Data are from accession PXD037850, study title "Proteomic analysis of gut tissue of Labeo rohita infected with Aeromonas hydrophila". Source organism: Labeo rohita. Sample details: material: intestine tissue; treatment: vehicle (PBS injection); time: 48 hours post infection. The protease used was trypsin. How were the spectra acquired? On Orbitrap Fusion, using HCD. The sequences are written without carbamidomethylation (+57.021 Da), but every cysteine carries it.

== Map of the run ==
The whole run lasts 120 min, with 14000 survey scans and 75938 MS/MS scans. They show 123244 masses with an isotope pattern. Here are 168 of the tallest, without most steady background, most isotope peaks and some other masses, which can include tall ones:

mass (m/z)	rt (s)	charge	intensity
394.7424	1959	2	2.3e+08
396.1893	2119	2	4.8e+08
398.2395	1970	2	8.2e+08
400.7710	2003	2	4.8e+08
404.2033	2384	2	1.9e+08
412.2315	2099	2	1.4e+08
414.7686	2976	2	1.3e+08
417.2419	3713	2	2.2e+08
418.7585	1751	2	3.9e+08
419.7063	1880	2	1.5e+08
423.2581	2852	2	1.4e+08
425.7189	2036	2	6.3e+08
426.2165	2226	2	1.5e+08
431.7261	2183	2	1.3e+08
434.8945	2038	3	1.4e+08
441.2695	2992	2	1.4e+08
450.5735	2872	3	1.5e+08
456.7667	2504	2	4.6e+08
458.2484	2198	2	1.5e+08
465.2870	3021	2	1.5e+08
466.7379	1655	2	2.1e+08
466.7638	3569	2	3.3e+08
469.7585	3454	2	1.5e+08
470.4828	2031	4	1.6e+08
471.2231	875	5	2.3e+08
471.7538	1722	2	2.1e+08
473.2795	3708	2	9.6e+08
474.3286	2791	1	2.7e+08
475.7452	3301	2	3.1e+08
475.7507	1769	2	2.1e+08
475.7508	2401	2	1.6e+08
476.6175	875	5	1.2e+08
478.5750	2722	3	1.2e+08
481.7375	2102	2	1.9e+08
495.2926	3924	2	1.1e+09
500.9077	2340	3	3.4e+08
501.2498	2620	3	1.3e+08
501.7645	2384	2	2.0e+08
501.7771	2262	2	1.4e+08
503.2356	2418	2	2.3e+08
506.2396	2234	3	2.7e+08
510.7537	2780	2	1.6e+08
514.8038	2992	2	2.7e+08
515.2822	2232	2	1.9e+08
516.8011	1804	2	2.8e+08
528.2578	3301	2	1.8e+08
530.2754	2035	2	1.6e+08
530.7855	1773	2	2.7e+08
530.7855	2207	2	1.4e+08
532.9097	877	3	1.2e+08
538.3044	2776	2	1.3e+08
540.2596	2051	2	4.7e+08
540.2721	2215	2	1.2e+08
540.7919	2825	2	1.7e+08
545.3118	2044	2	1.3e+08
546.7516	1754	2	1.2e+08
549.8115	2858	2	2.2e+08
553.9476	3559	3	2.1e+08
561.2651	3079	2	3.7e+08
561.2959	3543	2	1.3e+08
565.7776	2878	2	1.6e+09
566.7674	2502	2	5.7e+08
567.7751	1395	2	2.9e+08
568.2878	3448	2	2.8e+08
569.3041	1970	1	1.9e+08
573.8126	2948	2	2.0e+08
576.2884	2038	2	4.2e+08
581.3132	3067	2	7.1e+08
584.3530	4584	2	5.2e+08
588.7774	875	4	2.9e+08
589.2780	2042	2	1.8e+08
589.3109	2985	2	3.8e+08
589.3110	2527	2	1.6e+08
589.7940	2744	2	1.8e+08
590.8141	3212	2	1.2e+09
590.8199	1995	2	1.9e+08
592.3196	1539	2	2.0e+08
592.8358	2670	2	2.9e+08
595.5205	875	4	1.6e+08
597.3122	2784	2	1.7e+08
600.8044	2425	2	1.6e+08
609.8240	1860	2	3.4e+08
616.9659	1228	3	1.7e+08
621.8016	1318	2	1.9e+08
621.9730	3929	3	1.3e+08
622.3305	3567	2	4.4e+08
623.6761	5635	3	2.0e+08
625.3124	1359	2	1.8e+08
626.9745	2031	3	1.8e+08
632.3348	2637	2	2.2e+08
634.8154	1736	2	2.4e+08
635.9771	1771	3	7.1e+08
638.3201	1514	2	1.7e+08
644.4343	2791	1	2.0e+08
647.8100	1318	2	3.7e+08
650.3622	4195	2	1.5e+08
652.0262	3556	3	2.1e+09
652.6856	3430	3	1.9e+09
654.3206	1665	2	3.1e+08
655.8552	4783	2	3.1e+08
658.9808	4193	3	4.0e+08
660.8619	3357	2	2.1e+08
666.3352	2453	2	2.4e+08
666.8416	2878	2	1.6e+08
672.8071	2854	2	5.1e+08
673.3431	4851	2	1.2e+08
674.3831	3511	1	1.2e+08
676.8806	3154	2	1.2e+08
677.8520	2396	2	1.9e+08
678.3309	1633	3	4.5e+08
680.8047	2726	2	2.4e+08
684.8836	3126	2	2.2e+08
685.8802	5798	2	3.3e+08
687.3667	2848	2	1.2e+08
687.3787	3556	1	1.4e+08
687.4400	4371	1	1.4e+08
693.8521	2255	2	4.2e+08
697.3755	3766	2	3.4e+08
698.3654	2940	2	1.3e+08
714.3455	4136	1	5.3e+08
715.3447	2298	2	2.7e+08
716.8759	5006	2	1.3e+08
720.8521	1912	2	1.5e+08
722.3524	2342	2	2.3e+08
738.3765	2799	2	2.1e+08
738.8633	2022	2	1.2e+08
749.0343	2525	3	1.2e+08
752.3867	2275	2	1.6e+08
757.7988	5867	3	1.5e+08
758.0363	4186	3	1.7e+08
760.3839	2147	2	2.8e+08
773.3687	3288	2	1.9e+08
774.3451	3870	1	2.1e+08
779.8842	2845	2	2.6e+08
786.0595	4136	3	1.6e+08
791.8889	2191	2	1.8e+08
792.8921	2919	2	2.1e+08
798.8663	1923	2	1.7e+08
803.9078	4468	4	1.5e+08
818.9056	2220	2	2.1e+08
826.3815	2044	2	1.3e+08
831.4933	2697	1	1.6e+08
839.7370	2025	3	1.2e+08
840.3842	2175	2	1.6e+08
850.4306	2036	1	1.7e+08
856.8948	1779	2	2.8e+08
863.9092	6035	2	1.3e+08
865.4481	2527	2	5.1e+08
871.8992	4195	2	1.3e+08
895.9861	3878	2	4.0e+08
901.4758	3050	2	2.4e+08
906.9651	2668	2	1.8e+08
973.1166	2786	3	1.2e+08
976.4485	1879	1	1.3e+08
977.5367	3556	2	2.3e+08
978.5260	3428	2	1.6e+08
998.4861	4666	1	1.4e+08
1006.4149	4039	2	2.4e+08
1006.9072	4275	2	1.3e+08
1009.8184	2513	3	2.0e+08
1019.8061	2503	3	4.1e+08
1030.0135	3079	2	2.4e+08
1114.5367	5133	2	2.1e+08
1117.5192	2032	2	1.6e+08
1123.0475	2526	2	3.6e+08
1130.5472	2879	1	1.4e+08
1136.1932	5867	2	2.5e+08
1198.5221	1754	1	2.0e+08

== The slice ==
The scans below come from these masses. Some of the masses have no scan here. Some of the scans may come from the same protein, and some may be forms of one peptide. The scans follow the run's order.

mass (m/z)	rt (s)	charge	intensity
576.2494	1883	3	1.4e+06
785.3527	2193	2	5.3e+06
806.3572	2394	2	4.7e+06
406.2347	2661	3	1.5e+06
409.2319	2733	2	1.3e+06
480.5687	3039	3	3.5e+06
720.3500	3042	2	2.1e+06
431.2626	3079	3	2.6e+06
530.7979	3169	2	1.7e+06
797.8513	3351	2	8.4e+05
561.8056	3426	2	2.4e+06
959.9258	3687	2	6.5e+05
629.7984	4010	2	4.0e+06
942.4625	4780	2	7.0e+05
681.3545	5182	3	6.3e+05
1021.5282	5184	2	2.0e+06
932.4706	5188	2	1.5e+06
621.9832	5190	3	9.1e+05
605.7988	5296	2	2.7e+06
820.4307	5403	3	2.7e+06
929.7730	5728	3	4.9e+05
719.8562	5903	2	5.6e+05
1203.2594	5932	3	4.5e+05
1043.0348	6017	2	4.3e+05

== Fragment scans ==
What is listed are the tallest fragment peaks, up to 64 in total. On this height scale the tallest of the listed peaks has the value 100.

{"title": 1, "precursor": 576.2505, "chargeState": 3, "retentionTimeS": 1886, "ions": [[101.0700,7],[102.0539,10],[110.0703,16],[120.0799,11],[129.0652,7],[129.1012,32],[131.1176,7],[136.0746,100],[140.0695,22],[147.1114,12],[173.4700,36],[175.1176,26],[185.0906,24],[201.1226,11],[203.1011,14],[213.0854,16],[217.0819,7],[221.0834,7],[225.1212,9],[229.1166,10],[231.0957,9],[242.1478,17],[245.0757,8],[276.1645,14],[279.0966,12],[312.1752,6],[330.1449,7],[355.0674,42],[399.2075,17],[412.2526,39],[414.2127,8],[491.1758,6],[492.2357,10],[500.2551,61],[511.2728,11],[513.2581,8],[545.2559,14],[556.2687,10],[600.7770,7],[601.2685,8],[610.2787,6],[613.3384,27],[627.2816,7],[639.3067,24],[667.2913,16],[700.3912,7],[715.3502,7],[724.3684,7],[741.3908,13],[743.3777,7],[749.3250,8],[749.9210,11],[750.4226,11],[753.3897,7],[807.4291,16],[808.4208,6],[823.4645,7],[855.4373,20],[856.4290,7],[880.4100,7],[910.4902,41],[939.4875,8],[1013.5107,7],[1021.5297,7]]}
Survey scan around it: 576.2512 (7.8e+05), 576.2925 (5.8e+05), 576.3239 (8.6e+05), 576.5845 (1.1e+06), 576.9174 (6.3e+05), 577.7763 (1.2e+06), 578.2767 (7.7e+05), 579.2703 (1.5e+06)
Explained peaks: 175.1176 = y1 +R; 312.1752 = y2 +H; 399.2075 = y3 +S; 500.2551 = y4 +T; 613.3384 = y5 +I; 741.3908 = y6 +Q; 855.4373 = y7 +N; 545.2559 = y9++ +SM[Oxidation]; 667.2913 = y11++ +DE; 231.0957 = b2 +ET; 724.3684 = y6-NH3; 513.2581 = y9-CH4SO++; 600.7770 = y10-H2O++; 601.2685 = y10-NH3++; 213.0854 = b2-H2O; 491.1758 = b4-H2O; 102.0539 = a1; 203.1011 = a2; 101.0700 = Imm-Q; 110.0703 = Imm-H; 136.0746 = Imm-Y
Interpretation: ETYDESM[Oxidation]NQITSHR (99%)
Source protein: Laminin subunit beta-2 (ROHU_019868, A0A498N3Q6)

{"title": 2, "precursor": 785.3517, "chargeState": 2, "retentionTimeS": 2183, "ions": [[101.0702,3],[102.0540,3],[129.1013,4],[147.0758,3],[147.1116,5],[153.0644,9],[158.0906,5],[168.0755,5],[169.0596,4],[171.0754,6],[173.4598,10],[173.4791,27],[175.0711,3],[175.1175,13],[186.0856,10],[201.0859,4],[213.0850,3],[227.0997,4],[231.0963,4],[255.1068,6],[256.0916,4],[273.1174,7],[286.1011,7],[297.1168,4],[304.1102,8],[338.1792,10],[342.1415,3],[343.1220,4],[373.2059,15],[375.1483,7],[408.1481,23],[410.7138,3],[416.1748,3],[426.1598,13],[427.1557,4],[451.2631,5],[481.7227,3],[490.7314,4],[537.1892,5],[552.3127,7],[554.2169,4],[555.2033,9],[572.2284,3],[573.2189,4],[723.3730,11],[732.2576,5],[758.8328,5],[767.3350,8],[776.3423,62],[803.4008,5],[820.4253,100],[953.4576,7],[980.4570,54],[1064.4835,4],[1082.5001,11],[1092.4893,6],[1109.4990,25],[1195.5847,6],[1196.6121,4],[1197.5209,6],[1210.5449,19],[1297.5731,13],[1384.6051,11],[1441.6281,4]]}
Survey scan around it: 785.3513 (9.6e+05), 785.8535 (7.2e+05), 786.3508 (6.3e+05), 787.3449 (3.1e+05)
Explained peaks: 175.1175 = y1 +R; 338.1792 = y2 +Y; 451.2631 = y3 +L; 552.3127 = y4 +T; 723.3730 = y6 +GN; 820.4253 = y7 +P; 410.7138 = y7++; 980.4570 = y8 +C; 490.7314 = y8++; 1109.4990 = y9 +E; 1210.5449 = y10 +T; 1297.5731 = y11 +S; 1384.6051 = y12 +S; 1441.6281 = y13 +G; 186.0856 = b2 +QG; 273.1174 = b3 +S; 803.4008 = y7-NH3; 481.7227 = y8-H2O++; 168.0755 = b2-H2O; 169.0596 = b2-NH3; 255.1068 = b3-H2O; 256.0916 = b3-NH3; 342.1415 = b4-H2O; 343.1220 = b4-NH3; 572.2284 = b6-H2O; 732.2576 = b7-H2O; 101.0702 = a1; 158.0906 = a2; 776.3423 = prec-H2O++; 147.0758 = int SS-CO; 175.0711 = int SS; 213.0850 = int TE-H2O; 231.0963 = int TE; 102.0540 = Imm-E
Interpretation: QGSSTECPGNTLYR (99%)
Source protein: N-acetylmuramoyl-L-alanine amidase (H4Q32_009704, A0ABQ8MSZ5)

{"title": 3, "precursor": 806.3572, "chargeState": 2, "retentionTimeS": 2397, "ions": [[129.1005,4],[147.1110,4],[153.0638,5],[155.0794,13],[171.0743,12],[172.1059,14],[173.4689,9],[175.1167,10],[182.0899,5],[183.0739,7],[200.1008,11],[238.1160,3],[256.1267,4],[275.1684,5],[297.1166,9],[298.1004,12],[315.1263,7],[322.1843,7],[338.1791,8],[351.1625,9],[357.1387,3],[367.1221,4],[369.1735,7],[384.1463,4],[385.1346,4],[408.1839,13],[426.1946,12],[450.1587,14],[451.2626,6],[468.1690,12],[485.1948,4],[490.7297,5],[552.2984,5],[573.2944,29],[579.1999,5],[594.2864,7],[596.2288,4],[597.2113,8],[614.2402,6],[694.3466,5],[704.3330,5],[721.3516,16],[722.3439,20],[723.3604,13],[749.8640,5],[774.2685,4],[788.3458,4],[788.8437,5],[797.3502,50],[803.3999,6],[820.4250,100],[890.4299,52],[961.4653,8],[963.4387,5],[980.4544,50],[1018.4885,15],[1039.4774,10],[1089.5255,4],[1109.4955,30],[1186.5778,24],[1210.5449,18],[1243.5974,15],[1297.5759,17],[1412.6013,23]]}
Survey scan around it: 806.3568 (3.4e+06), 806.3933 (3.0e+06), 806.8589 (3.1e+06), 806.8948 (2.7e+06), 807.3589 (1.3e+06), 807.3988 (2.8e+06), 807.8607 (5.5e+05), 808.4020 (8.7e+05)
Explained peaks: 175.1167 = y1 +R; 338.1791 = y2 +Y; 451.2626 = y3 +L; 820.4250 = y7; 980.4544 = y8 +C; 490.7297 = y8++; 1109.4955 = y9 +E; 1210.5449 = y10 +T; 1297.5759 = y11 +S; 1412.6013 = y12 +D; 200.1008 = b2 +QA; 315.1263 = b3 +D; 803.3999 = y7-NH3; 182.0899 = b2-H2O; 183.0739 = b2-NH3; 297.1166 = b3-H2O; 298.1004 = b3-NH3; 384.1463 = b4-H2O; 385.1346 = b4-NH3; 485.1948 = b5-H2O; 614.2402 = b6-H2O; 774.2685 = b7-H2O; 172.1059 = a2; 797.3502 = prec-H2O++; 155.0794 = int PG
Interpretation: QADSTECPGNTLYR (99%)
Source protein: N-acetylmuramoyl-L-alanine amidase (H4Q32_009704, A0ABQ8MSZ5)

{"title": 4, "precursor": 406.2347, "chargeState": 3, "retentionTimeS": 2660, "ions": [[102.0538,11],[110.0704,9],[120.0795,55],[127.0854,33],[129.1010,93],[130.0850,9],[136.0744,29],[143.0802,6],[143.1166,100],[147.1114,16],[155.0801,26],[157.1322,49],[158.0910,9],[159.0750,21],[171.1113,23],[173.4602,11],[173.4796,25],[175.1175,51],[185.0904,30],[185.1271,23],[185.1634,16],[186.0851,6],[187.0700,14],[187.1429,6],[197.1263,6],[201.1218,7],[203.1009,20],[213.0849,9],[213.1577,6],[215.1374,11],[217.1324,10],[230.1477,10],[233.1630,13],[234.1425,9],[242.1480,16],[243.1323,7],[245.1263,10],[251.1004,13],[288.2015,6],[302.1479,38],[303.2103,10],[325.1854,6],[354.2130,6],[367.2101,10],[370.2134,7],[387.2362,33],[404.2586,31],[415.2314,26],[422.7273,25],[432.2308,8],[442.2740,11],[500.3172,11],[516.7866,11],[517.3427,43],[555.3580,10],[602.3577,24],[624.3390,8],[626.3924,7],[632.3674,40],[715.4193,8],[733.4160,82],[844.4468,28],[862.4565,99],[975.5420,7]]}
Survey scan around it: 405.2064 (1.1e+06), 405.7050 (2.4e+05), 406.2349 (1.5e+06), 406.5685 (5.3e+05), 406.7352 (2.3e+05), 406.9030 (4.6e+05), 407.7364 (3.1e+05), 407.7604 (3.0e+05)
Explained peaks: 175.1175 = y1 +R; 303.2103 = y2 +K; 404.2586 = y3 +T; 517.3427 = y4 +L; 632.3674 = y5 +D; 733.4160 = y6 +T; 367.2101 = y6++; 862.4565 = y7 +E; 975.5420 = y8 +I; 516.7866 = y9++ +G; 185.1271 = b2 +IA; 242.1480 = b3 +G; 158.0910 = y1-NH3; 387.2362 = y3-NH3; 500.3172 = y4-NH3; 844.4468 = y7-H2O; 422.7273 = y7-H2O++; 157.1322 = a2; 143.1166 = int GI-CO; 171.1113 = int GI; 187.1429 = int LT-CO; 197.1263 = int LT-H2O; 215.1374 = int LT; 230.1477 = int TK; 243.1323 = int IE; 102.0538 = Imm-E
Interpretation: IAGIETDLTKR (99%)
Source protein: N-acetylmuramoyl-L-alanine amidase (H4Q32_009704, A0ABQ8MSZ5)

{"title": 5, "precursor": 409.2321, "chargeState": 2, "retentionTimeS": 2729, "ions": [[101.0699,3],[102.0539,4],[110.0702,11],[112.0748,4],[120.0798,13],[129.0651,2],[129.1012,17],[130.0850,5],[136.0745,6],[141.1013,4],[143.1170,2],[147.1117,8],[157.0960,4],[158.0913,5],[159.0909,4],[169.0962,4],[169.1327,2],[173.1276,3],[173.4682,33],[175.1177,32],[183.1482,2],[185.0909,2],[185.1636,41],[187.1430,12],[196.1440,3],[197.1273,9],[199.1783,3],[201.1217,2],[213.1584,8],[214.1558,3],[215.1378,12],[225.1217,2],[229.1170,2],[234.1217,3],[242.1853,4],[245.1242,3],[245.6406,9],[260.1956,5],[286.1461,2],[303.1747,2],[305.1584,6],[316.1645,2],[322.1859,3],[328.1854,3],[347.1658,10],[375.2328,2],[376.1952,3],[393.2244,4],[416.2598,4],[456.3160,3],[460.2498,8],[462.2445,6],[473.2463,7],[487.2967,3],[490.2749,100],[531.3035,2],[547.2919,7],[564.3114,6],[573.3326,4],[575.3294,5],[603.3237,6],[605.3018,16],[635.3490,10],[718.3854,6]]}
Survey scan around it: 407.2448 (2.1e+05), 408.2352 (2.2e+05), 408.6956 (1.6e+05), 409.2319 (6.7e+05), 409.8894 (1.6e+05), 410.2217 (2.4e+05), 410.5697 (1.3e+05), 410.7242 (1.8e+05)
Explained peaks: 175.1177 = y1 +R; 322.1859 = y2 +F; 393.2244 = y3 +A; 490.2749 = y4 +P; 245.6406 = y4++; 605.3018 = y5 +D; 718.3854 = y6 +L; 213.1584 = b2 +VL; 328.1854 = b3 +D; 158.0913 = y1-NH3; 305.1584 = y2-NH3; 376.1952 = y3-NH3; 473.2463 = y4-NH3; 185.1636 = a2; 141.1013 = int PA-CO; 169.0962 = int PA; 201.1217 = int LD-CO; 229.1170 = int LD; 316.1645 = int PAF; 120.0798 = Imm-F
Interpretation: VLDPAFR (99%)
Source protein: Laminin subunit beta-2 (ROHU_019868, A0A498N3Q6)

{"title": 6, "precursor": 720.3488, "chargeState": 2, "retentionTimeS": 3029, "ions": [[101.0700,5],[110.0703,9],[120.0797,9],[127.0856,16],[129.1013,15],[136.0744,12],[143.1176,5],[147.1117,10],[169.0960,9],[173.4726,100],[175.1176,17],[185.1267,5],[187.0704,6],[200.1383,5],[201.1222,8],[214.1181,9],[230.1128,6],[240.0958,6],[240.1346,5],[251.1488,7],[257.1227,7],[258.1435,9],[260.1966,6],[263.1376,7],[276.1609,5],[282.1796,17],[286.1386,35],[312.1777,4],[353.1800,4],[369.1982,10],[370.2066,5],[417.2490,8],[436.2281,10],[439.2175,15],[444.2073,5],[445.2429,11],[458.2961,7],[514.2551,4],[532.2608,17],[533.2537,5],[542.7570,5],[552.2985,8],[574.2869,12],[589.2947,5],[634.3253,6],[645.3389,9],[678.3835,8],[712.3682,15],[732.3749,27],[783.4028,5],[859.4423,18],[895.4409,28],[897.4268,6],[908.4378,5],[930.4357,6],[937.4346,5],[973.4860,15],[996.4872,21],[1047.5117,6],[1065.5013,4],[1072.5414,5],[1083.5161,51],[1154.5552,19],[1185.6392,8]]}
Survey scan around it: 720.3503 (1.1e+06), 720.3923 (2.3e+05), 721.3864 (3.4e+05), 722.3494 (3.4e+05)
Explained peaks: 175.1176 = y1 +R; 312.1777 = y2 +H; 369.1982 = y3 +G; 532.2608 = y4 +Y; 645.3389 = y5 +L; 732.3749 = y6 +S; 895.4409 = y7 +Y; 996.4872 = y8 +T; 1083.5161 = y9 +S; 1154.5552 = y10 +A; 634.3253 = y11++ +L; 286.1386 = b3 +GDL; 444.2073 = b5 +AS; 908.4378 = b9; 439.2175 = y7-H2O++; 1065.5013 = y9-H2O; 533.2537 = y9-H2O++; 258.1435 = a3; 185.1267 = int LA; 201.1222 = int SL; 110.0703 = Imm-H; 136.0744 = Imm-Y
Interpretation: GDLASTYSLYGHR (99%)
Source protein: N-acetylmuramoyl-L-alanine amidase (H4Q32_009704, A0ABQ8MSZ5)

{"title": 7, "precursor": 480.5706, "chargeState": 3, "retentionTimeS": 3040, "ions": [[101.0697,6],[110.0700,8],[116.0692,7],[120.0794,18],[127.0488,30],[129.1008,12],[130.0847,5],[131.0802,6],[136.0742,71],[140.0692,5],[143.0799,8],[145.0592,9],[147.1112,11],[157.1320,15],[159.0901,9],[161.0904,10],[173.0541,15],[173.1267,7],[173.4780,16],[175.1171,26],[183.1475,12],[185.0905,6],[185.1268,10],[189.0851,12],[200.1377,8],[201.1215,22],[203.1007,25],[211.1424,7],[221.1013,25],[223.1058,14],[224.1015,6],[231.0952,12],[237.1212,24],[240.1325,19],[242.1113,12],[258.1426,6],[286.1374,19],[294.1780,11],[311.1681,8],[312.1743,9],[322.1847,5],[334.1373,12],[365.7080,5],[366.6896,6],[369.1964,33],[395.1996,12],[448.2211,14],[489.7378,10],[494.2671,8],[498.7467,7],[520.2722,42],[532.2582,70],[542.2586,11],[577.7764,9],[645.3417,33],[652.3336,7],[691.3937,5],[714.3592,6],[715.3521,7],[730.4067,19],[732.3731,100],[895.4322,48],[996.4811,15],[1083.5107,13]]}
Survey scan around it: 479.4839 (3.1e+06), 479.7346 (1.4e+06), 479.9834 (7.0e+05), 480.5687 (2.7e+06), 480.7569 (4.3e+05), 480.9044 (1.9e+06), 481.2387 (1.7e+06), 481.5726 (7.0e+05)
Same neutral mass as scan 6, in a different charge state and at about the same time. The peaks in common include scan 6's y2, y3, y4, y5, y6, y7, y8 and y9.
Explained peaks: 175.1171 = y1 +R; 312.1743 = y2 +H; 369.1964 = y3 +G; 532.2582 = y4 +Y; 645.3417 = y5 +L; 732.3731 = y6 +S; 366.6896 = y6++; 895.4322 = y7 +Y; 448.2211 = y7++; 996.4811 = y8 +T; 498.7467 = y8++; 1083.5107 = y9 +S; 542.2586 = y9++; 577.7764 = y10++ +A; 173.0541 = b2 +GD; 286.1374 = b3 +L; 714.3592 = y6-H2O; 715.3521 = y6-NH3; 489.7378 = y8-H2O++; 145.0592 = a2; 258.1426 = a3; 157.1320 = int LA-CO; 161.0904 = int ST-CO; 173.1267 = int SL-CO; 185.1268 = int LA; 189.0851 = int ST; 201.1215 = int SL; 110.0700 = Imm-H; 136.0742 = Imm-Y
Interpretation: GDLASTYSLYGHR (99%)
Source protein: N-acetylmuramoyl-L-alanine amidase (H4Q32_009704, A0ABQ8MSZ5)

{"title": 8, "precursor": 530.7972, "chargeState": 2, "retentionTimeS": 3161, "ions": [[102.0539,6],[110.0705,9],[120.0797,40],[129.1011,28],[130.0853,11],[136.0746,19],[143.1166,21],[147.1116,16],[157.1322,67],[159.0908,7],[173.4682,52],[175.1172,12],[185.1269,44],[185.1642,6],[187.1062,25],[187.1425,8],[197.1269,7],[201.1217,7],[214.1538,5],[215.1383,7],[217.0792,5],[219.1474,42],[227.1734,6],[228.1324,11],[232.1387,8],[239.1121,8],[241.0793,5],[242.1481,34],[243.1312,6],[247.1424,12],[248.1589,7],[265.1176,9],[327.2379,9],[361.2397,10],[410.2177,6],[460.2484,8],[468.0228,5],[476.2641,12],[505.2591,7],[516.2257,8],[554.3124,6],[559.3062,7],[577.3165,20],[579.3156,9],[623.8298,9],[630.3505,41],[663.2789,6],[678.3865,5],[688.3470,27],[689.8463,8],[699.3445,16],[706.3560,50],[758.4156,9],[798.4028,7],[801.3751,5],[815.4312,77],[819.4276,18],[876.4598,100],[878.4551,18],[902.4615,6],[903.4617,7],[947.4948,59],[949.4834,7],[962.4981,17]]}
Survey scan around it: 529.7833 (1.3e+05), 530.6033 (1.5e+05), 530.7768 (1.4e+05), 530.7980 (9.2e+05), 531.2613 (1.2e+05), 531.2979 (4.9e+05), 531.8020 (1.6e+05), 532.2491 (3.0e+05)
Against scan 4, the neutral mass is about 156.10 Da lighter. Shared peaks include that scan's b2 and b3. Moved by the same mass: that scan's y2 to 147.1116 (y1 here), y3 to 248.1589 (y2 here), y4 to 361.2397 (y3 here), y5 to 476.2641 (y4 here), y6 to 577.3165 (y5 here).
Explained peaks: 147.1116 = y1 +K; 248.1589 = y2 +T; 361.2397 = y3 +L; 476.2641 = y4 +D; 577.3165 = y5 +T; 706.3560 = y6 +E; 876.4598 = y8 +GI; 947.4948 = y9 +A; 185.1269 = b2 +IA; 242.1481 = b3 +G; 129.1011 = y1-H2O; 130.0853 = y1-NH3; 559.3062 = y5-H2O; 688.3470 = y6-H2O; 157.1322 = a2; 214.1538 = a3; 187.1425 = int LT-CO; 197.1269 = int LT-H2O; 215.1383 = int LT; 217.0792 = int TD; 243.1312 = int IE; 102.0539 = Imm-E
Interpretation: IAGIETDLTK (99%)
Source protein: N-acetylmuramoyl-L-alanine amidase (H4Q32_009704, A0ABQ8MSZ5)
Looks chimeric with: VFGQGLVEGR, 2+, precursor 531.29. Ions: 175.1172 = y1; 232.1387 = y2; 247.1424 = b2; 460.2484 = y4; 630.3505 = y6; 815.4312 = y8; 962.4981 = y9

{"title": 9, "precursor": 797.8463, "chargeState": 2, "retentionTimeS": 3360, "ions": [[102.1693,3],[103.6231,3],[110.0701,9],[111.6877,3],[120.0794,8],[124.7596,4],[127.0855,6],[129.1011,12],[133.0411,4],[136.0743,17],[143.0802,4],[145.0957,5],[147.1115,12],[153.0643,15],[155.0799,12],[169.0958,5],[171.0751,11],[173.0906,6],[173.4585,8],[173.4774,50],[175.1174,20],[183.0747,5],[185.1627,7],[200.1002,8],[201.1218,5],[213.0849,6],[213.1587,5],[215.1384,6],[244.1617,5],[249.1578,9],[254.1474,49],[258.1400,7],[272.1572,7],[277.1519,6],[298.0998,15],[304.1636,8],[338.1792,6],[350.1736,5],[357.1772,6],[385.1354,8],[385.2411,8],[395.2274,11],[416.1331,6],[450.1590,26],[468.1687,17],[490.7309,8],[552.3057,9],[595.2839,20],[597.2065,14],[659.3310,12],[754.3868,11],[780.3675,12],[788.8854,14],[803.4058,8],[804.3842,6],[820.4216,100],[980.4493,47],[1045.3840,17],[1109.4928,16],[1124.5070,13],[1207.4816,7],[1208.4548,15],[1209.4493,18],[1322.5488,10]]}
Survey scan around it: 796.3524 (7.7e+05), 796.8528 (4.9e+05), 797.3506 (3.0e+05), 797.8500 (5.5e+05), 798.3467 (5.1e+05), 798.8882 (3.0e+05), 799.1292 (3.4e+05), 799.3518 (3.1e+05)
Against scan 3, the neutral mass is about 17.02 Da lighter. The peaks in common include that scan's y1, y2, y7, y8, y8++ and y9. Moved by the same mass: scan 3's b2 to 183.0747, b3 to 298.0998.
Explained peaks: 175.1174 = y1 +R; 338.1792 = y2 +Y; 552.3057 = y4 +TL; 820.4216 = y7 +PGN; 980.4493 = y8 +C; 490.7309 = y8++; 1109.4928 = y9 +E; 183.0747 = b2 +[Gln->pyro-Glu]-QA; 298.0998 = b3 +D; 385.1354 = b4 +S; 803.4058 = y7-NH3; 468.1687 = b5-H2O; 597.2065 = b6-H2O; 155.0799 = a2; 133.0411 = Imm-C(cam); 136.0743 = Imm-Y
Interpretation: [Gln->pyro-Glu]-QADSTECPGNTLYR (99%)
Source protein: N-acetylmuramoyl-L-alanine amidase (H4Q32_009704, A0ABQ8MSZ5)

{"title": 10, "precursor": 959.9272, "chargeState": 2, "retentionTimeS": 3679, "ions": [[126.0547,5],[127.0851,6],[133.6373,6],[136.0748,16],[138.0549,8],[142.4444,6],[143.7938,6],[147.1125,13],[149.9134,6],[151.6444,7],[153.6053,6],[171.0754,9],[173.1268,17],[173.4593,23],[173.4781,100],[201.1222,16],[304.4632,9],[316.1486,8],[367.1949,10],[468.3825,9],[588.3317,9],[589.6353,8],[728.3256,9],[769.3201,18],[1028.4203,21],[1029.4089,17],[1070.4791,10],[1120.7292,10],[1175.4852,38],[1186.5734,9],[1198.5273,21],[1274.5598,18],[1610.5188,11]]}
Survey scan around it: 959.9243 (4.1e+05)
Explained peaks: 147.1125 = y1 +K; 367.1949 = y3 +GY; 769.3201 = y6 +CNQ; 1028.4203 = y8 +CV; 1175.4852 = y9 +F; 1274.5598 = y10 +V; 201.1222 = b2 +SL; 316.1486 = b3 +D; 173.1268 = a2; 136.0748 = Imm-Y
Interpretation: SLDSNQVFCVCNQGYK (99%)
Source protein: Laminin subunit beta-2 (ROHU_019868, A0A498N3Q6)

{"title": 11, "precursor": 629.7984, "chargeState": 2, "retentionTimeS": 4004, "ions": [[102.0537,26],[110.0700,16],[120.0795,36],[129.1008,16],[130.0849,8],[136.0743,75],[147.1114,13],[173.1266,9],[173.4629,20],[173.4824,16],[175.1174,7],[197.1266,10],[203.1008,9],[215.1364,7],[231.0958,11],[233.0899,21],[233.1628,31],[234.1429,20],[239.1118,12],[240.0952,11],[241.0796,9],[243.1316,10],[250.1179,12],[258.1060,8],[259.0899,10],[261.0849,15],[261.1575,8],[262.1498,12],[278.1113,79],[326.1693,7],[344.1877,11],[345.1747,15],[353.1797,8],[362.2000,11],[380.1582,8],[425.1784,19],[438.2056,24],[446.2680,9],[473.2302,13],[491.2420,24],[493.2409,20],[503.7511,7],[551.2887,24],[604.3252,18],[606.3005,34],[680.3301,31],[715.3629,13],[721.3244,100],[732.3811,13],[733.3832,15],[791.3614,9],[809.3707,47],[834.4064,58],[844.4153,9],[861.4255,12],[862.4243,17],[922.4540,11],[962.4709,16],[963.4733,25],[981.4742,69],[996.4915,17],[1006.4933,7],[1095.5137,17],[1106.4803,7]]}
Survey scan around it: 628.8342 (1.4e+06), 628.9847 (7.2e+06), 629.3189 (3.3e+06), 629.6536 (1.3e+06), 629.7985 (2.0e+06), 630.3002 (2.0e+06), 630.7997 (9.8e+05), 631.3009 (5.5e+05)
Explained peaks: 175.1174 = y1 +R; 262.1498 = y2 +S; 446.2680 = y4 +AI; 606.3005 = y5 +C; 721.3244 = y6 +D; 834.4064 = y7 +I; 981.4742 = y8 +F; 491.2420 = y8++; 1095.5137 = y9 +N; 278.1113 = b2 +YN; 425.1784 = b3 +F; 261.0849 = b2-NH3; 250.1179 = a2; 233.1628 = int FI-CO; 261.1575 = int FI; 120.0795 = Imm-F; 136.0743 = Imm-Y
Interpretation: YNFIDCAISR (99%)
Source protein: N-acetylmuramoyl-L-alanine amidase (H4Q32_009704, A0ABQ8MSZ5)
Looks chimeric with: HTQALEELTEQLEQSK, 3+, precursor 628.65. Ions: 147.1114 = y1; 234.1429 = y2; 239.1118 = b2; 362.2000 = y3; 438.2056 = b4; 551.2887 = b5; 604.3252 = y5; 680.3301 = b6; 732.3811 = y6; 809.3707 = b7; 861.4255 = y7; 922.4540 = b8; 962.4709 = y8

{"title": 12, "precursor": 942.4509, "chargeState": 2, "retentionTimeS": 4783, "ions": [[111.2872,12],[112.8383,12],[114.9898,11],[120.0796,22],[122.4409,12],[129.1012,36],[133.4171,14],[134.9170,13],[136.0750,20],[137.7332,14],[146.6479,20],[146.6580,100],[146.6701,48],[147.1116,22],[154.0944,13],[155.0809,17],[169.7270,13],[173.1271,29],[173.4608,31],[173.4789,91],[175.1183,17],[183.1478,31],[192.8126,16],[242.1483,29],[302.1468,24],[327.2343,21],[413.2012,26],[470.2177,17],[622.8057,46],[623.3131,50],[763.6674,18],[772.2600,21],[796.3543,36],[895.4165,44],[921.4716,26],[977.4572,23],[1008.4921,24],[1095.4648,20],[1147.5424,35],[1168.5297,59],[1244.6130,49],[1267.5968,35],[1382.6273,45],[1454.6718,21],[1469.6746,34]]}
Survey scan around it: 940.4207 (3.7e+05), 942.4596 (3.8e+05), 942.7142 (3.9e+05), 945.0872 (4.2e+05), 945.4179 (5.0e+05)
Explained peaks: 175.1183 = y1 +R; 796.3543 = y6; 895.4165 = y7 +V; 1008.4921 = y8 +I; 1168.5297 = y9 +C; 1267.5968 = y10 +V; 1382.6273 = y11 +D; 1469.6746 = y12 +S; 302.1468 = b3 +FGP; 413.2012 = int PLSD; 120.0796 = Imm-F; 136.0750 = Imm-Y
Interpretation: FGPLSDVCIVYDQQSR (99%)
Source protein: Transformer-2 protein homolog alpha (ROHU_019568, A0A498N772)

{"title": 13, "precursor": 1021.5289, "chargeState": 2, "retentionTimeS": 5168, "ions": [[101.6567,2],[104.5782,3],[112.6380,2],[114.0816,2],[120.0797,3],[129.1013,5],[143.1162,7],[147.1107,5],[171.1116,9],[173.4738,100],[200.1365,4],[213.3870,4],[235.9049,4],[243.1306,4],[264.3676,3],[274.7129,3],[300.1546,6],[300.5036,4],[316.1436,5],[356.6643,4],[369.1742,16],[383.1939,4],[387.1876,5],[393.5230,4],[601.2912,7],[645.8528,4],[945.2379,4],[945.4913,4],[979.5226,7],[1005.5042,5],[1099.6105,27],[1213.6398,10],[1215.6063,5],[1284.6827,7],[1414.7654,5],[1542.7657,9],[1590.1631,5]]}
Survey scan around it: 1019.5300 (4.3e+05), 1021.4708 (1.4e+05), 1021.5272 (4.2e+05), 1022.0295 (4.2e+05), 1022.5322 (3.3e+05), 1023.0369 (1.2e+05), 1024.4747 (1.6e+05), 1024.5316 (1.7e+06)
Explained peaks: 147.1107 = y1 +K; 1099.6105 = y10; 1213.6398 = y11 +N; 1284.6827 = y12 +A; 1542.7657 = y14 +EE; 171.1116 = b2 +AV; 300.1546 = b3 +E; 387.1876 = b4 +S; 129.1013 = y1-H2O; 369.1742 = b4-H2O; 143.1162 = a2
Interpretation: AVESIEEANPGLQMLDVVK (90%)
Source protein: N-acetylmuramoyl-L-alanine amidase (H4Q32_009704, A0ABQ8MSZ5)

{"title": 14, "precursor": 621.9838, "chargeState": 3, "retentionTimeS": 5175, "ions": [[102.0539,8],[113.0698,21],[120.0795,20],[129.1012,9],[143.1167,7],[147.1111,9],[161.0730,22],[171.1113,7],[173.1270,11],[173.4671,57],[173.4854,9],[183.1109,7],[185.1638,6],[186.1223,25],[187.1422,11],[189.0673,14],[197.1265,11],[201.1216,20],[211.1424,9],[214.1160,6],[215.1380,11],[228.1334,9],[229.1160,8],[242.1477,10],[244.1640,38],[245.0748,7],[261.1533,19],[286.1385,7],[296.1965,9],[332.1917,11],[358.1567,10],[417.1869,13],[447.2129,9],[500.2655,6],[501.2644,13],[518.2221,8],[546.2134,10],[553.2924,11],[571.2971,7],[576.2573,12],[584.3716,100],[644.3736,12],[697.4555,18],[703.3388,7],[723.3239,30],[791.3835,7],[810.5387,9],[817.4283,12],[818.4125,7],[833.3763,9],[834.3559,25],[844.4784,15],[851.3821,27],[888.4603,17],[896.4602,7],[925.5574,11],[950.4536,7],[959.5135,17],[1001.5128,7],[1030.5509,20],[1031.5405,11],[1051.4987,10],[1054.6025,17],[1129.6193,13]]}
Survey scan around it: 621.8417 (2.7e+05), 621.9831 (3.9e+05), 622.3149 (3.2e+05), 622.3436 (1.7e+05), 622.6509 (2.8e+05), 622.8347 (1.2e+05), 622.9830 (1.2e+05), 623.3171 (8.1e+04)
Explained peaks: 147.1111 = y1 +K; 332.1917 = y3 +GQ; 447.2129 = y4 +D; 576.2573 = y5 +E; 723.3239 = y6 +F; 851.3821 = y7 +Q; 950.4536 = y8 +V; 1051.4987 = y9 +T; 215.1380 = b2 +LT; 500.2655 = b5 +VAD; 571.2971 = b6 +A; 129.1012 = y1-H2O; 833.3763 = y7-H2O; 834.3559 = y7-NH3; 417.1869 = y7-H2O++; 197.1265 = b2-H2O; 296.1965 = b3-H2O; 553.2924 = b6-H2O; 896.4602 = b9-H2O; 187.1422 = a2; 286.1385 = int VAD; 102.0539 = Imm-E; 120.0795 = Imm-F
Interpretation: LTVADALETVQFEDGQK (99%)
Source protein: cAMP-dependent protein kinase type I-alpha regulatory subunit (H4Q32_009979, A0ABQ8MTL1)

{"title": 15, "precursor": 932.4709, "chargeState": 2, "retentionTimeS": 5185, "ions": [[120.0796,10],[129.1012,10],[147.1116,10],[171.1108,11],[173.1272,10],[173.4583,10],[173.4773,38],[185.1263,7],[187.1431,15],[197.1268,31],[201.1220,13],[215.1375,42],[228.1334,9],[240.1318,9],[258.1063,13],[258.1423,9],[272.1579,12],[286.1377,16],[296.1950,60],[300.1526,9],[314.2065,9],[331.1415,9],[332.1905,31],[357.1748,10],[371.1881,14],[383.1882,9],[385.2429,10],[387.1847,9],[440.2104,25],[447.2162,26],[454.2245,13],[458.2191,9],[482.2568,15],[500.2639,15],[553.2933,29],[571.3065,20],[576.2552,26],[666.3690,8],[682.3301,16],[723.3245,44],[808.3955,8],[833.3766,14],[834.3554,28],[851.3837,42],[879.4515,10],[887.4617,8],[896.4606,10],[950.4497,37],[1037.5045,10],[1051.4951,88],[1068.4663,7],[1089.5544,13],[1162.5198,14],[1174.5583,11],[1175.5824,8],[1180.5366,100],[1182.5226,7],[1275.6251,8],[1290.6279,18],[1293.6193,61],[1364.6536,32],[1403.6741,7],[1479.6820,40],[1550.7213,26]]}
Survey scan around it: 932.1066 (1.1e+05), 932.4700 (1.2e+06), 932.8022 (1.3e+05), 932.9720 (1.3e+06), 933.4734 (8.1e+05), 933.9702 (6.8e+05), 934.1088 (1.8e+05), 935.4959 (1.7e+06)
Same neutral mass as scan 14, at another charge and at about the same time. Shared peaks include that scan's y1, y3, y4, y5, y6, y7, y8 and y9.
Explained peaks: 147.1116 = y1 +K; 332.1905 = y3 +GQ; 447.2162 = y4 +D; 576.2552 = y5 +E; 723.3245 = y6 +F; 851.3837 = y7 +Q; 950.4497 = y8 +V; 1051.4951 = y9 +T; 1180.5366 = y10 +E; 1293.6193 = y11 +L; 1364.6536 = y12 +A; 1479.6820 = y13 +D; 1550.7213 = y14 +A; 215.1375 = b2 +LT; 314.2065 = b3 +V; 385.2429 = b4 +A; 500.2639 = b5 +D; 571.3065 = b6 +A; 129.1012 = y1-H2O; 258.1423 = y2-NH3; 833.3766 = y7-H2O; 834.3554 = y7-NH3; 1162.5198 = y10-H2O; 197.1268 = b2-H2O; 296.1950 = b3-H2O; 482.2568 = b5-H2O; 553.2933 = b6-H2O; 896.4606 = b9-H2O; 187.1431 = a2; 171.1108 = int VA; 173.1272 = int TV-CO; 185.1263 = int AL; 201.1220 = int TV; 228.1334 = int VQ; 258.1063 = int ADA; 272.1579 = int TVA; 286.1377 = int VAD; 300.1526 = int DAL; 357.1748 = int VADA; 371.1881 = int ADAL; 387.1847 = int TVAD; 458.2191 = int ETVQ; 120.0796 = Imm-F
Interpretation: LTVADALETVQFEDGQK (99%)
Source protein: cAMP-dependent protein kinase type I-alpha regulatory subunit (H4Q32_009979, A0ABQ8MTL1)

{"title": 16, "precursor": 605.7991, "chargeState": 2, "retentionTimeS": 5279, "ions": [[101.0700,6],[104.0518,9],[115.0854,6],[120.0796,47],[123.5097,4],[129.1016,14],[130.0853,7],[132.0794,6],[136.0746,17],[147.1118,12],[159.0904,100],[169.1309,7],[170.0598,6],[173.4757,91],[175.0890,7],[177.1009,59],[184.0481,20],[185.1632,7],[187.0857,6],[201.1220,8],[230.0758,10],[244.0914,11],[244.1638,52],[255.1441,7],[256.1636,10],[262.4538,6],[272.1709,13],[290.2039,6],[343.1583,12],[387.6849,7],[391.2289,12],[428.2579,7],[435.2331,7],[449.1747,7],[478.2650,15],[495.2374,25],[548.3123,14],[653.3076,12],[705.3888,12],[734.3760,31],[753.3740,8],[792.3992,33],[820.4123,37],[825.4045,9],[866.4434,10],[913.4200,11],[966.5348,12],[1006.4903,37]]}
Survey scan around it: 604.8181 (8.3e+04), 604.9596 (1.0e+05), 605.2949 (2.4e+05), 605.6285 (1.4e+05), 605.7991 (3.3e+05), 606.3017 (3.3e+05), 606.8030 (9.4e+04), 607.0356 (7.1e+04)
Explained peaks: 147.1118 = y1 +K; 244.1638 = y2 +P; 391.2289 = y3 +F; 478.2650 = y4 +S; 705.3888 = y6 +NI; 820.4123 = y7 +D; 1006.4903 = y8 +W; 129.1016 = y1-H2O; 130.0853 = y1-NH3; 495.2374 = y8-NH3++; 187.0857 = b2-H2O; 177.1009 = a2; 201.1220 = int IS; 230.0758 = int DN; 343.1583 = int DNI; 120.0796 = Imm-F; 159.0904 = Imm-W
Interpretation: GFWDNISFPK (99%)
Source protein: N-acetylmuramoyl-L-alanine amidase (H4Q32_009704, A0ABQ8MSZ5)

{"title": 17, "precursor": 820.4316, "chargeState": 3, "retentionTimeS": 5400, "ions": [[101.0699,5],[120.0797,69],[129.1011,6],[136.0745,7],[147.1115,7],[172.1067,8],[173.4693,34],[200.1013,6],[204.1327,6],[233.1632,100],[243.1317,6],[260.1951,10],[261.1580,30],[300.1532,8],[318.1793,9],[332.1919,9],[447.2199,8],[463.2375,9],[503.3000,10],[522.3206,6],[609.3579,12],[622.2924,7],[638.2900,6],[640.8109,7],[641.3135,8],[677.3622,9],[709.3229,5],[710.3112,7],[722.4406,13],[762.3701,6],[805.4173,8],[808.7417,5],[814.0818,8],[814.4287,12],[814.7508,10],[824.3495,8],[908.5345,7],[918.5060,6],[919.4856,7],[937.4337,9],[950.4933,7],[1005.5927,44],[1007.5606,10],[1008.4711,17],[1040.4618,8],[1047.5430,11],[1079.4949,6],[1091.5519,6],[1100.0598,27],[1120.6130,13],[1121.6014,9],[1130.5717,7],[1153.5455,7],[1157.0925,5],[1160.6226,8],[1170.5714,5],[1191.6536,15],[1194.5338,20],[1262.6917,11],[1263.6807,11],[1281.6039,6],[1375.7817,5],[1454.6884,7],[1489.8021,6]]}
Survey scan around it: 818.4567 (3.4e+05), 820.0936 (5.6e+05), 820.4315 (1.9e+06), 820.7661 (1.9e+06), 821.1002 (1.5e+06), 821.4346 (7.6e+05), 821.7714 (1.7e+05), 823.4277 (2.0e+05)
Explained peaks: 147.1115 = y1 +K; 260.1951 = y2 +I; 522.3206 = y4 +YV; 609.3579 = y5 +S; 722.4406 = y6 +I; 908.5345 = y8 +SV; 1005.5927 = y9 +P; 503.3000 = y9++; 1120.6130 = y10 +D; 1191.6536 = y11 +A; 1262.6917 = y12 +A; 1375.7817 = y13 +L; 1489.8021 = y14 +N; 950.4933 = y18++; 1100.0598 = y21++ +GEL; 261.1580 = b2 +FL; 318.1793 = b3 +G; 447.2199 = b4 +E; 762.3701 = b7 +LSD; 1454.6884 = b14; 1157.0925 = b22++; 129.1011 = y1-H2O; 805.4173 = y15-NH3++; 1091.5519 = b21-H2O++; 233.1632 = a2; 814.4287 = prec-H2O+++; 814.7508 = prec-NH3+++; 243.1317 = int EL; 300.1532 = int LGE; 120.0797 = Imm-F; 136.0745 = Imm-Y
Interpretation: FLGELSDAHNLAADPSVISYVIK (99%)
Source protein: N-acetylmuramoyl-L-alanine amidase (H4Q32_009704, A0ABQ8MSZ5)
Looks chimeric with: QALESERNELQIELQTLMQGK, 3+, precursor 820.09. Ions: 200.1013 = b2; 204.1327 = y2; 332.1919 = y3; 677.3622 = y6; 918.5060 = y8; 1047.5430 = y9; 1160.6226 = y10; 1170.5714 = b10

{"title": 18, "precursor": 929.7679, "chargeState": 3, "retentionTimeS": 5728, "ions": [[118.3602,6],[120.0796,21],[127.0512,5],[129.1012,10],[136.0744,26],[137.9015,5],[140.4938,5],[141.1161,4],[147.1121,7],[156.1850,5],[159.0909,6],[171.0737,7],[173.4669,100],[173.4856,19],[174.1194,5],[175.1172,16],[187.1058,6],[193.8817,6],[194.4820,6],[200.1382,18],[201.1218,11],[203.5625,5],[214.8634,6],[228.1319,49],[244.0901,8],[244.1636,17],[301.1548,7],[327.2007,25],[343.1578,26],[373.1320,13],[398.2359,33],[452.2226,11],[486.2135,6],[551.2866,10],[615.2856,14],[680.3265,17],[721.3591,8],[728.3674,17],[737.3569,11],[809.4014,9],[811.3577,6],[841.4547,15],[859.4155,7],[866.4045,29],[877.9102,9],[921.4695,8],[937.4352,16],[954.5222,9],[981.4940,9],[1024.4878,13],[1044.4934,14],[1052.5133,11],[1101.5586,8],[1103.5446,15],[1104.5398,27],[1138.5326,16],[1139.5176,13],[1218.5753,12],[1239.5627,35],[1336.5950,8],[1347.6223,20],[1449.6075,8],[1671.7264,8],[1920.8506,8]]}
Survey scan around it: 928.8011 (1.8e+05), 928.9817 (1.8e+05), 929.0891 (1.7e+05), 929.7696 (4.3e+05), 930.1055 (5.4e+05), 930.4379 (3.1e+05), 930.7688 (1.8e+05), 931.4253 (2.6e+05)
Explained peaks: 175.1172 = y1 +R; 551.2866 = y4 +TFQ; 680.3265 = y5 +E; 866.4045 = y6 +W; 937.4352 = y7 +A; 1024.4878 = y8 +S; 1138.5326 = y9 +N; 1239.5627 = y10 +T; 228.1319 = b2 +NL; 343.1578 = b3 +D; 200.1382 = a2; 244.0901 = int EGG; 120.0796 = Imm-F; 159.0909 = Imm-W
Interpretation: NLDIFSGSGSEGGDLVTNSAWETFQR (90%)
Source protein: Laminin subunit beta-2 (ROHU_019868, A0A498N3Q6)

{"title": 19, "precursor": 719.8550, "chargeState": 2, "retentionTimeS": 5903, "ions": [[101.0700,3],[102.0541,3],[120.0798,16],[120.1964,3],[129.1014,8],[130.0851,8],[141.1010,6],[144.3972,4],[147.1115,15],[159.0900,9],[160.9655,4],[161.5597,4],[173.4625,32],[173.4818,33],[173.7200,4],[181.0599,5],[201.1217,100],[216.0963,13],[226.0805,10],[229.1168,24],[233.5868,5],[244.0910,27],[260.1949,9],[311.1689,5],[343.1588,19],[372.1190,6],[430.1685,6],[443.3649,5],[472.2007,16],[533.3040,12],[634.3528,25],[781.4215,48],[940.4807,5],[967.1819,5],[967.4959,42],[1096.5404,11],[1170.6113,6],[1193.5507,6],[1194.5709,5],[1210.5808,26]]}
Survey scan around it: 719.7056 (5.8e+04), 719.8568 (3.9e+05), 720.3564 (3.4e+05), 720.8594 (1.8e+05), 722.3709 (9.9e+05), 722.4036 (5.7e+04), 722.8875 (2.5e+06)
Explained peaks: 147.1115 = y1 +K; 260.1949 = y2 +L; 533.3040 = y4 +CI; 634.3528 = y5 +T; 781.4215 = y6 +F; 967.4959 = y7 +W; 1096.5404 = y8 +E; 1210.5808 = y9 +N; 229.1168 = b2 +DI; 343.1588 = b3 +N; 472.2007 = b4 +E; 129.1014 = y1-H2O; 130.0851 = y1-NH3; 1193.5507 = y9-NH3; 201.1217 = a2; 216.0963 = int NE-CO; 226.0805 = int NE-H2O; 244.0910 = int NE; 430.1685 = int NEW; 102.0541 = Imm-E; 120.0798 = Imm-F; 159.0900 = Imm-W
Interpretation: DINEWFTCILK (99%)
Source protein: Dehydrogenase reductase SDR family member 13-like protein (ROHU_018943, A0A498NBK9)

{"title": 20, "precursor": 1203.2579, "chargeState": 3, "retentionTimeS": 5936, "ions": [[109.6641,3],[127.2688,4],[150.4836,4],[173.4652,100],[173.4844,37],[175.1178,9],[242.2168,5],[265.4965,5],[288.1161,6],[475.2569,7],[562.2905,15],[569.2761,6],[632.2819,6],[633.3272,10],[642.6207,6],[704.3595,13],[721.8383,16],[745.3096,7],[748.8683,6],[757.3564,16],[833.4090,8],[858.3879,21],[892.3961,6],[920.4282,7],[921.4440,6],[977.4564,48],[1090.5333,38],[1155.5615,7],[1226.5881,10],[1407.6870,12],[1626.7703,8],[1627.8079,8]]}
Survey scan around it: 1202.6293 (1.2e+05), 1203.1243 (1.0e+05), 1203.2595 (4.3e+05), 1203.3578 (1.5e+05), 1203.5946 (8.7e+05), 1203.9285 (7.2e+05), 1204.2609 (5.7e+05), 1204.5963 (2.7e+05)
Explained peaks: 175.1178 = y1 +R; 475.2569 = y4 +SNV; 562.2905 = y5 +S; 633.3272 = y6 +A; 704.3595 = y7 +A; 833.4090 = y8 +E; 920.4282 = y9 +S; 977.4564 = y10 +G; 1090.5333 = y11 +L; 1407.6870 = y14 +GFI; 745.3096 = b6; 858.3879 = b7 +L; 1155.5615 = b10 +PSL; 1226.5881 = b11 +A; 721.8383 = b13++ +TD; 757.3564 = b14++ +A; 1626.7703 = b15 +I; 569.2761 = b10-H2O++; 288.1161 = int ATD
Interpretation: VYTHEDLPSLATDAIITGGMDGFILGSEAASSNVR (90%)
Source protein: N-acetylmuramoyl-L-alanine amidase (H4Q32_009704, A0ABQ8MSZ5)

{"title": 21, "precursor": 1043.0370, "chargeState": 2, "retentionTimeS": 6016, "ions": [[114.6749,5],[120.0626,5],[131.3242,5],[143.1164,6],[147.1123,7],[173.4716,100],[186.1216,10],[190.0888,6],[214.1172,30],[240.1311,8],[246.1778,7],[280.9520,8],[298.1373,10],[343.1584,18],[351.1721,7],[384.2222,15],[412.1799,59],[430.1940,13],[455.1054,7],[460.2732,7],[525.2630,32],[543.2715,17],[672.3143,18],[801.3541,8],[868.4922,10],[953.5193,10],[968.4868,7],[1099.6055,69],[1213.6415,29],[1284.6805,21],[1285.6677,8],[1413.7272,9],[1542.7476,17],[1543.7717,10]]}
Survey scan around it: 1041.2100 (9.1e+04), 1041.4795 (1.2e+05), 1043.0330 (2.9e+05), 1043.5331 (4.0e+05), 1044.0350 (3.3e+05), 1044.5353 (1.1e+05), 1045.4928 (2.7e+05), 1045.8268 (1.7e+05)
Relative to scan 13, this peptide measures about 43.02 Da heavier. The peaks in common include that scan's y1, y10, y11 and y12. Moved by the same mass: that scan's b4 to 430.1940.
Explained peaks: 147.1123 = y1 +K; 246.1778 = y2 +V; 460.2732 = y4 +DV; 1099.6055 = y10; 1213.6415 = y11 +N; 1284.6805 = y12 +A; 1413.7272 = y13 +E; 214.1172 = b2 +[Carbamyl]-AV; 343.1584 = b3 +E; 430.1940 = b4 +S; 543.2715 = b5 +I; 672.3143 = b6 +E; 801.3541 = b7 +E; 412.1799 = b4-H2O; 525.2630 = b5-H2O; 186.1216 = a2
Interpretation: [Carbamyl]-AVESIEEANPGLQMLDVVK (90%)
Source protein: N-acetylmuramoyl-L-alanine amidase (H4Q32_009704, A0ABQ8MSZ5)

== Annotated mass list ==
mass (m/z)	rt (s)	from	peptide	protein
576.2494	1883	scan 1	ETYDESM[Oxidation]NQITSHR	Laminin subunit beta-2 (A0A498N3Q6)
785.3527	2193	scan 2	QGSSTECPGNTLYR	N-acetylmuramoyl-L-alanine amidase (A0ABQ8MSZ5)
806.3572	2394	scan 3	QADSTECPGNTLYR	N-acetylmuramoyl-L-alanine amidase (A0ABQ8MSZ5)
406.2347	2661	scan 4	IAGIETDLTKR	N-acetylmuramoyl-L-alanine amidase (A0ABQ8MSZ5)
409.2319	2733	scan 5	VLDPAFR	Laminin subunit beta-2 (A0A498N3Q6)
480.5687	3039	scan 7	GDLASTYSLYGHR	N-acetylmuramoyl-L-alanine amidase (A0ABQ8MSZ5)
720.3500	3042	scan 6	GDLASTYSLYGHR	N-acetylmuramoyl-L-alanine amidase (A0ABQ8MSZ5)
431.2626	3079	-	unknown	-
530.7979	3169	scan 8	IAGIETDLTK	N-acetylmuramoyl-L-alanine amidase (A0ABQ8MSZ5)
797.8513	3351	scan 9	[Gln->pyro-Glu]-QADSTECPGNTLYR	N-acetylmuramoyl-L-alanine amidase (A0ABQ8MSZ5)
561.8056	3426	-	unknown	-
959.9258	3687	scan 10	SLDSNQVFCVCNQGYK	Laminin subunit beta-2 (A0A498N3Q6)
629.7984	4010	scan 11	YNFIDCAISR	N-acetylmuramoyl-L-alanine amidase (A0ABQ8MSZ5)
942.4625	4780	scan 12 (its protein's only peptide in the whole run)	FGPLSDVCIVYDQQSR	Transformer-2 protein homolog alpha (A0A498N772) (rests on one peptide)
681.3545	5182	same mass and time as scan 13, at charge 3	AVESIEEANPGLQMLDVVK	N-acetylmuramoyl-L-alanine amidase (A0ABQ8MSZ5)
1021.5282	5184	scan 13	AVESIEEANPGLQMLDVVK	N-acetylmuramoyl-L-alanine amidase (A0ABQ8MSZ5)
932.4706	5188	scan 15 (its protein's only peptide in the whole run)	LTVADALETVQFEDGQK	cAMP-dependent protein kinase type I-alpha regulatory subunit (A0ABQ8MTL1) (rests on one peptide)
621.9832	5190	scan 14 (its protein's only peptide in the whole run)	LTVADALETVQFEDGQK	cAMP-dependent protein kinase type I-alpha regulatory subunit (A0ABQ8MTL1) (rests on one peptide)
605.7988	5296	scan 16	GFWDNISFPK	N-acetylmuramoyl-L-alanine amidase (A0ABQ8MSZ5)
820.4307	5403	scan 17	FLGELSDAHNLAADPSVISYVIK	N-acetylmuramoyl-L-alanine amidase (A0ABQ8MSZ5)
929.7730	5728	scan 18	NLDIFSGSGSEGGDLVTNSAWETFQR	Laminin subunit beta-2 (A0A498N3Q6)
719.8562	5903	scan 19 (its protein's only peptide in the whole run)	DINEWFTCILK	Dehydrogenase reductase SDR family member 13-like protein (A0A498NBK9) (rests on one peptide)
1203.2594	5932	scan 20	VYTHEDLPSLATDAIITGGMDGFILGSEAASSNVR	N-acetylmuramoyl-L-alanine amidase (A0ABQ8MSZ5)
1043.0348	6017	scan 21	[Carbamyl]-AVESIEEANPGLQMLDVVK	N-acetylmuramoyl-L-alanine amidase (A0ABQ8MSZ5)

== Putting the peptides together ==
- Scans 1, 5, 10 and 18: 4 peptides of Laminin subunit beta-2 (ROHU_019868, A0A498N3Q6). These scans cover residues 299-312, 426-432, 927-952 and 1152-1167 of its 2005 residues.
- Scans 2, 3, 4, 6, 7, 8, 9, 11, 13, 16, 17, 20 and 21: 10 peptides of N-acetylmuramoyl-L-alanine amidase (H4Q32_009704, A0ABQ8MSZ5). These scans cover residues 435-448, 497-515, 520-553, 627-671 and 878-914 of its 944 residues.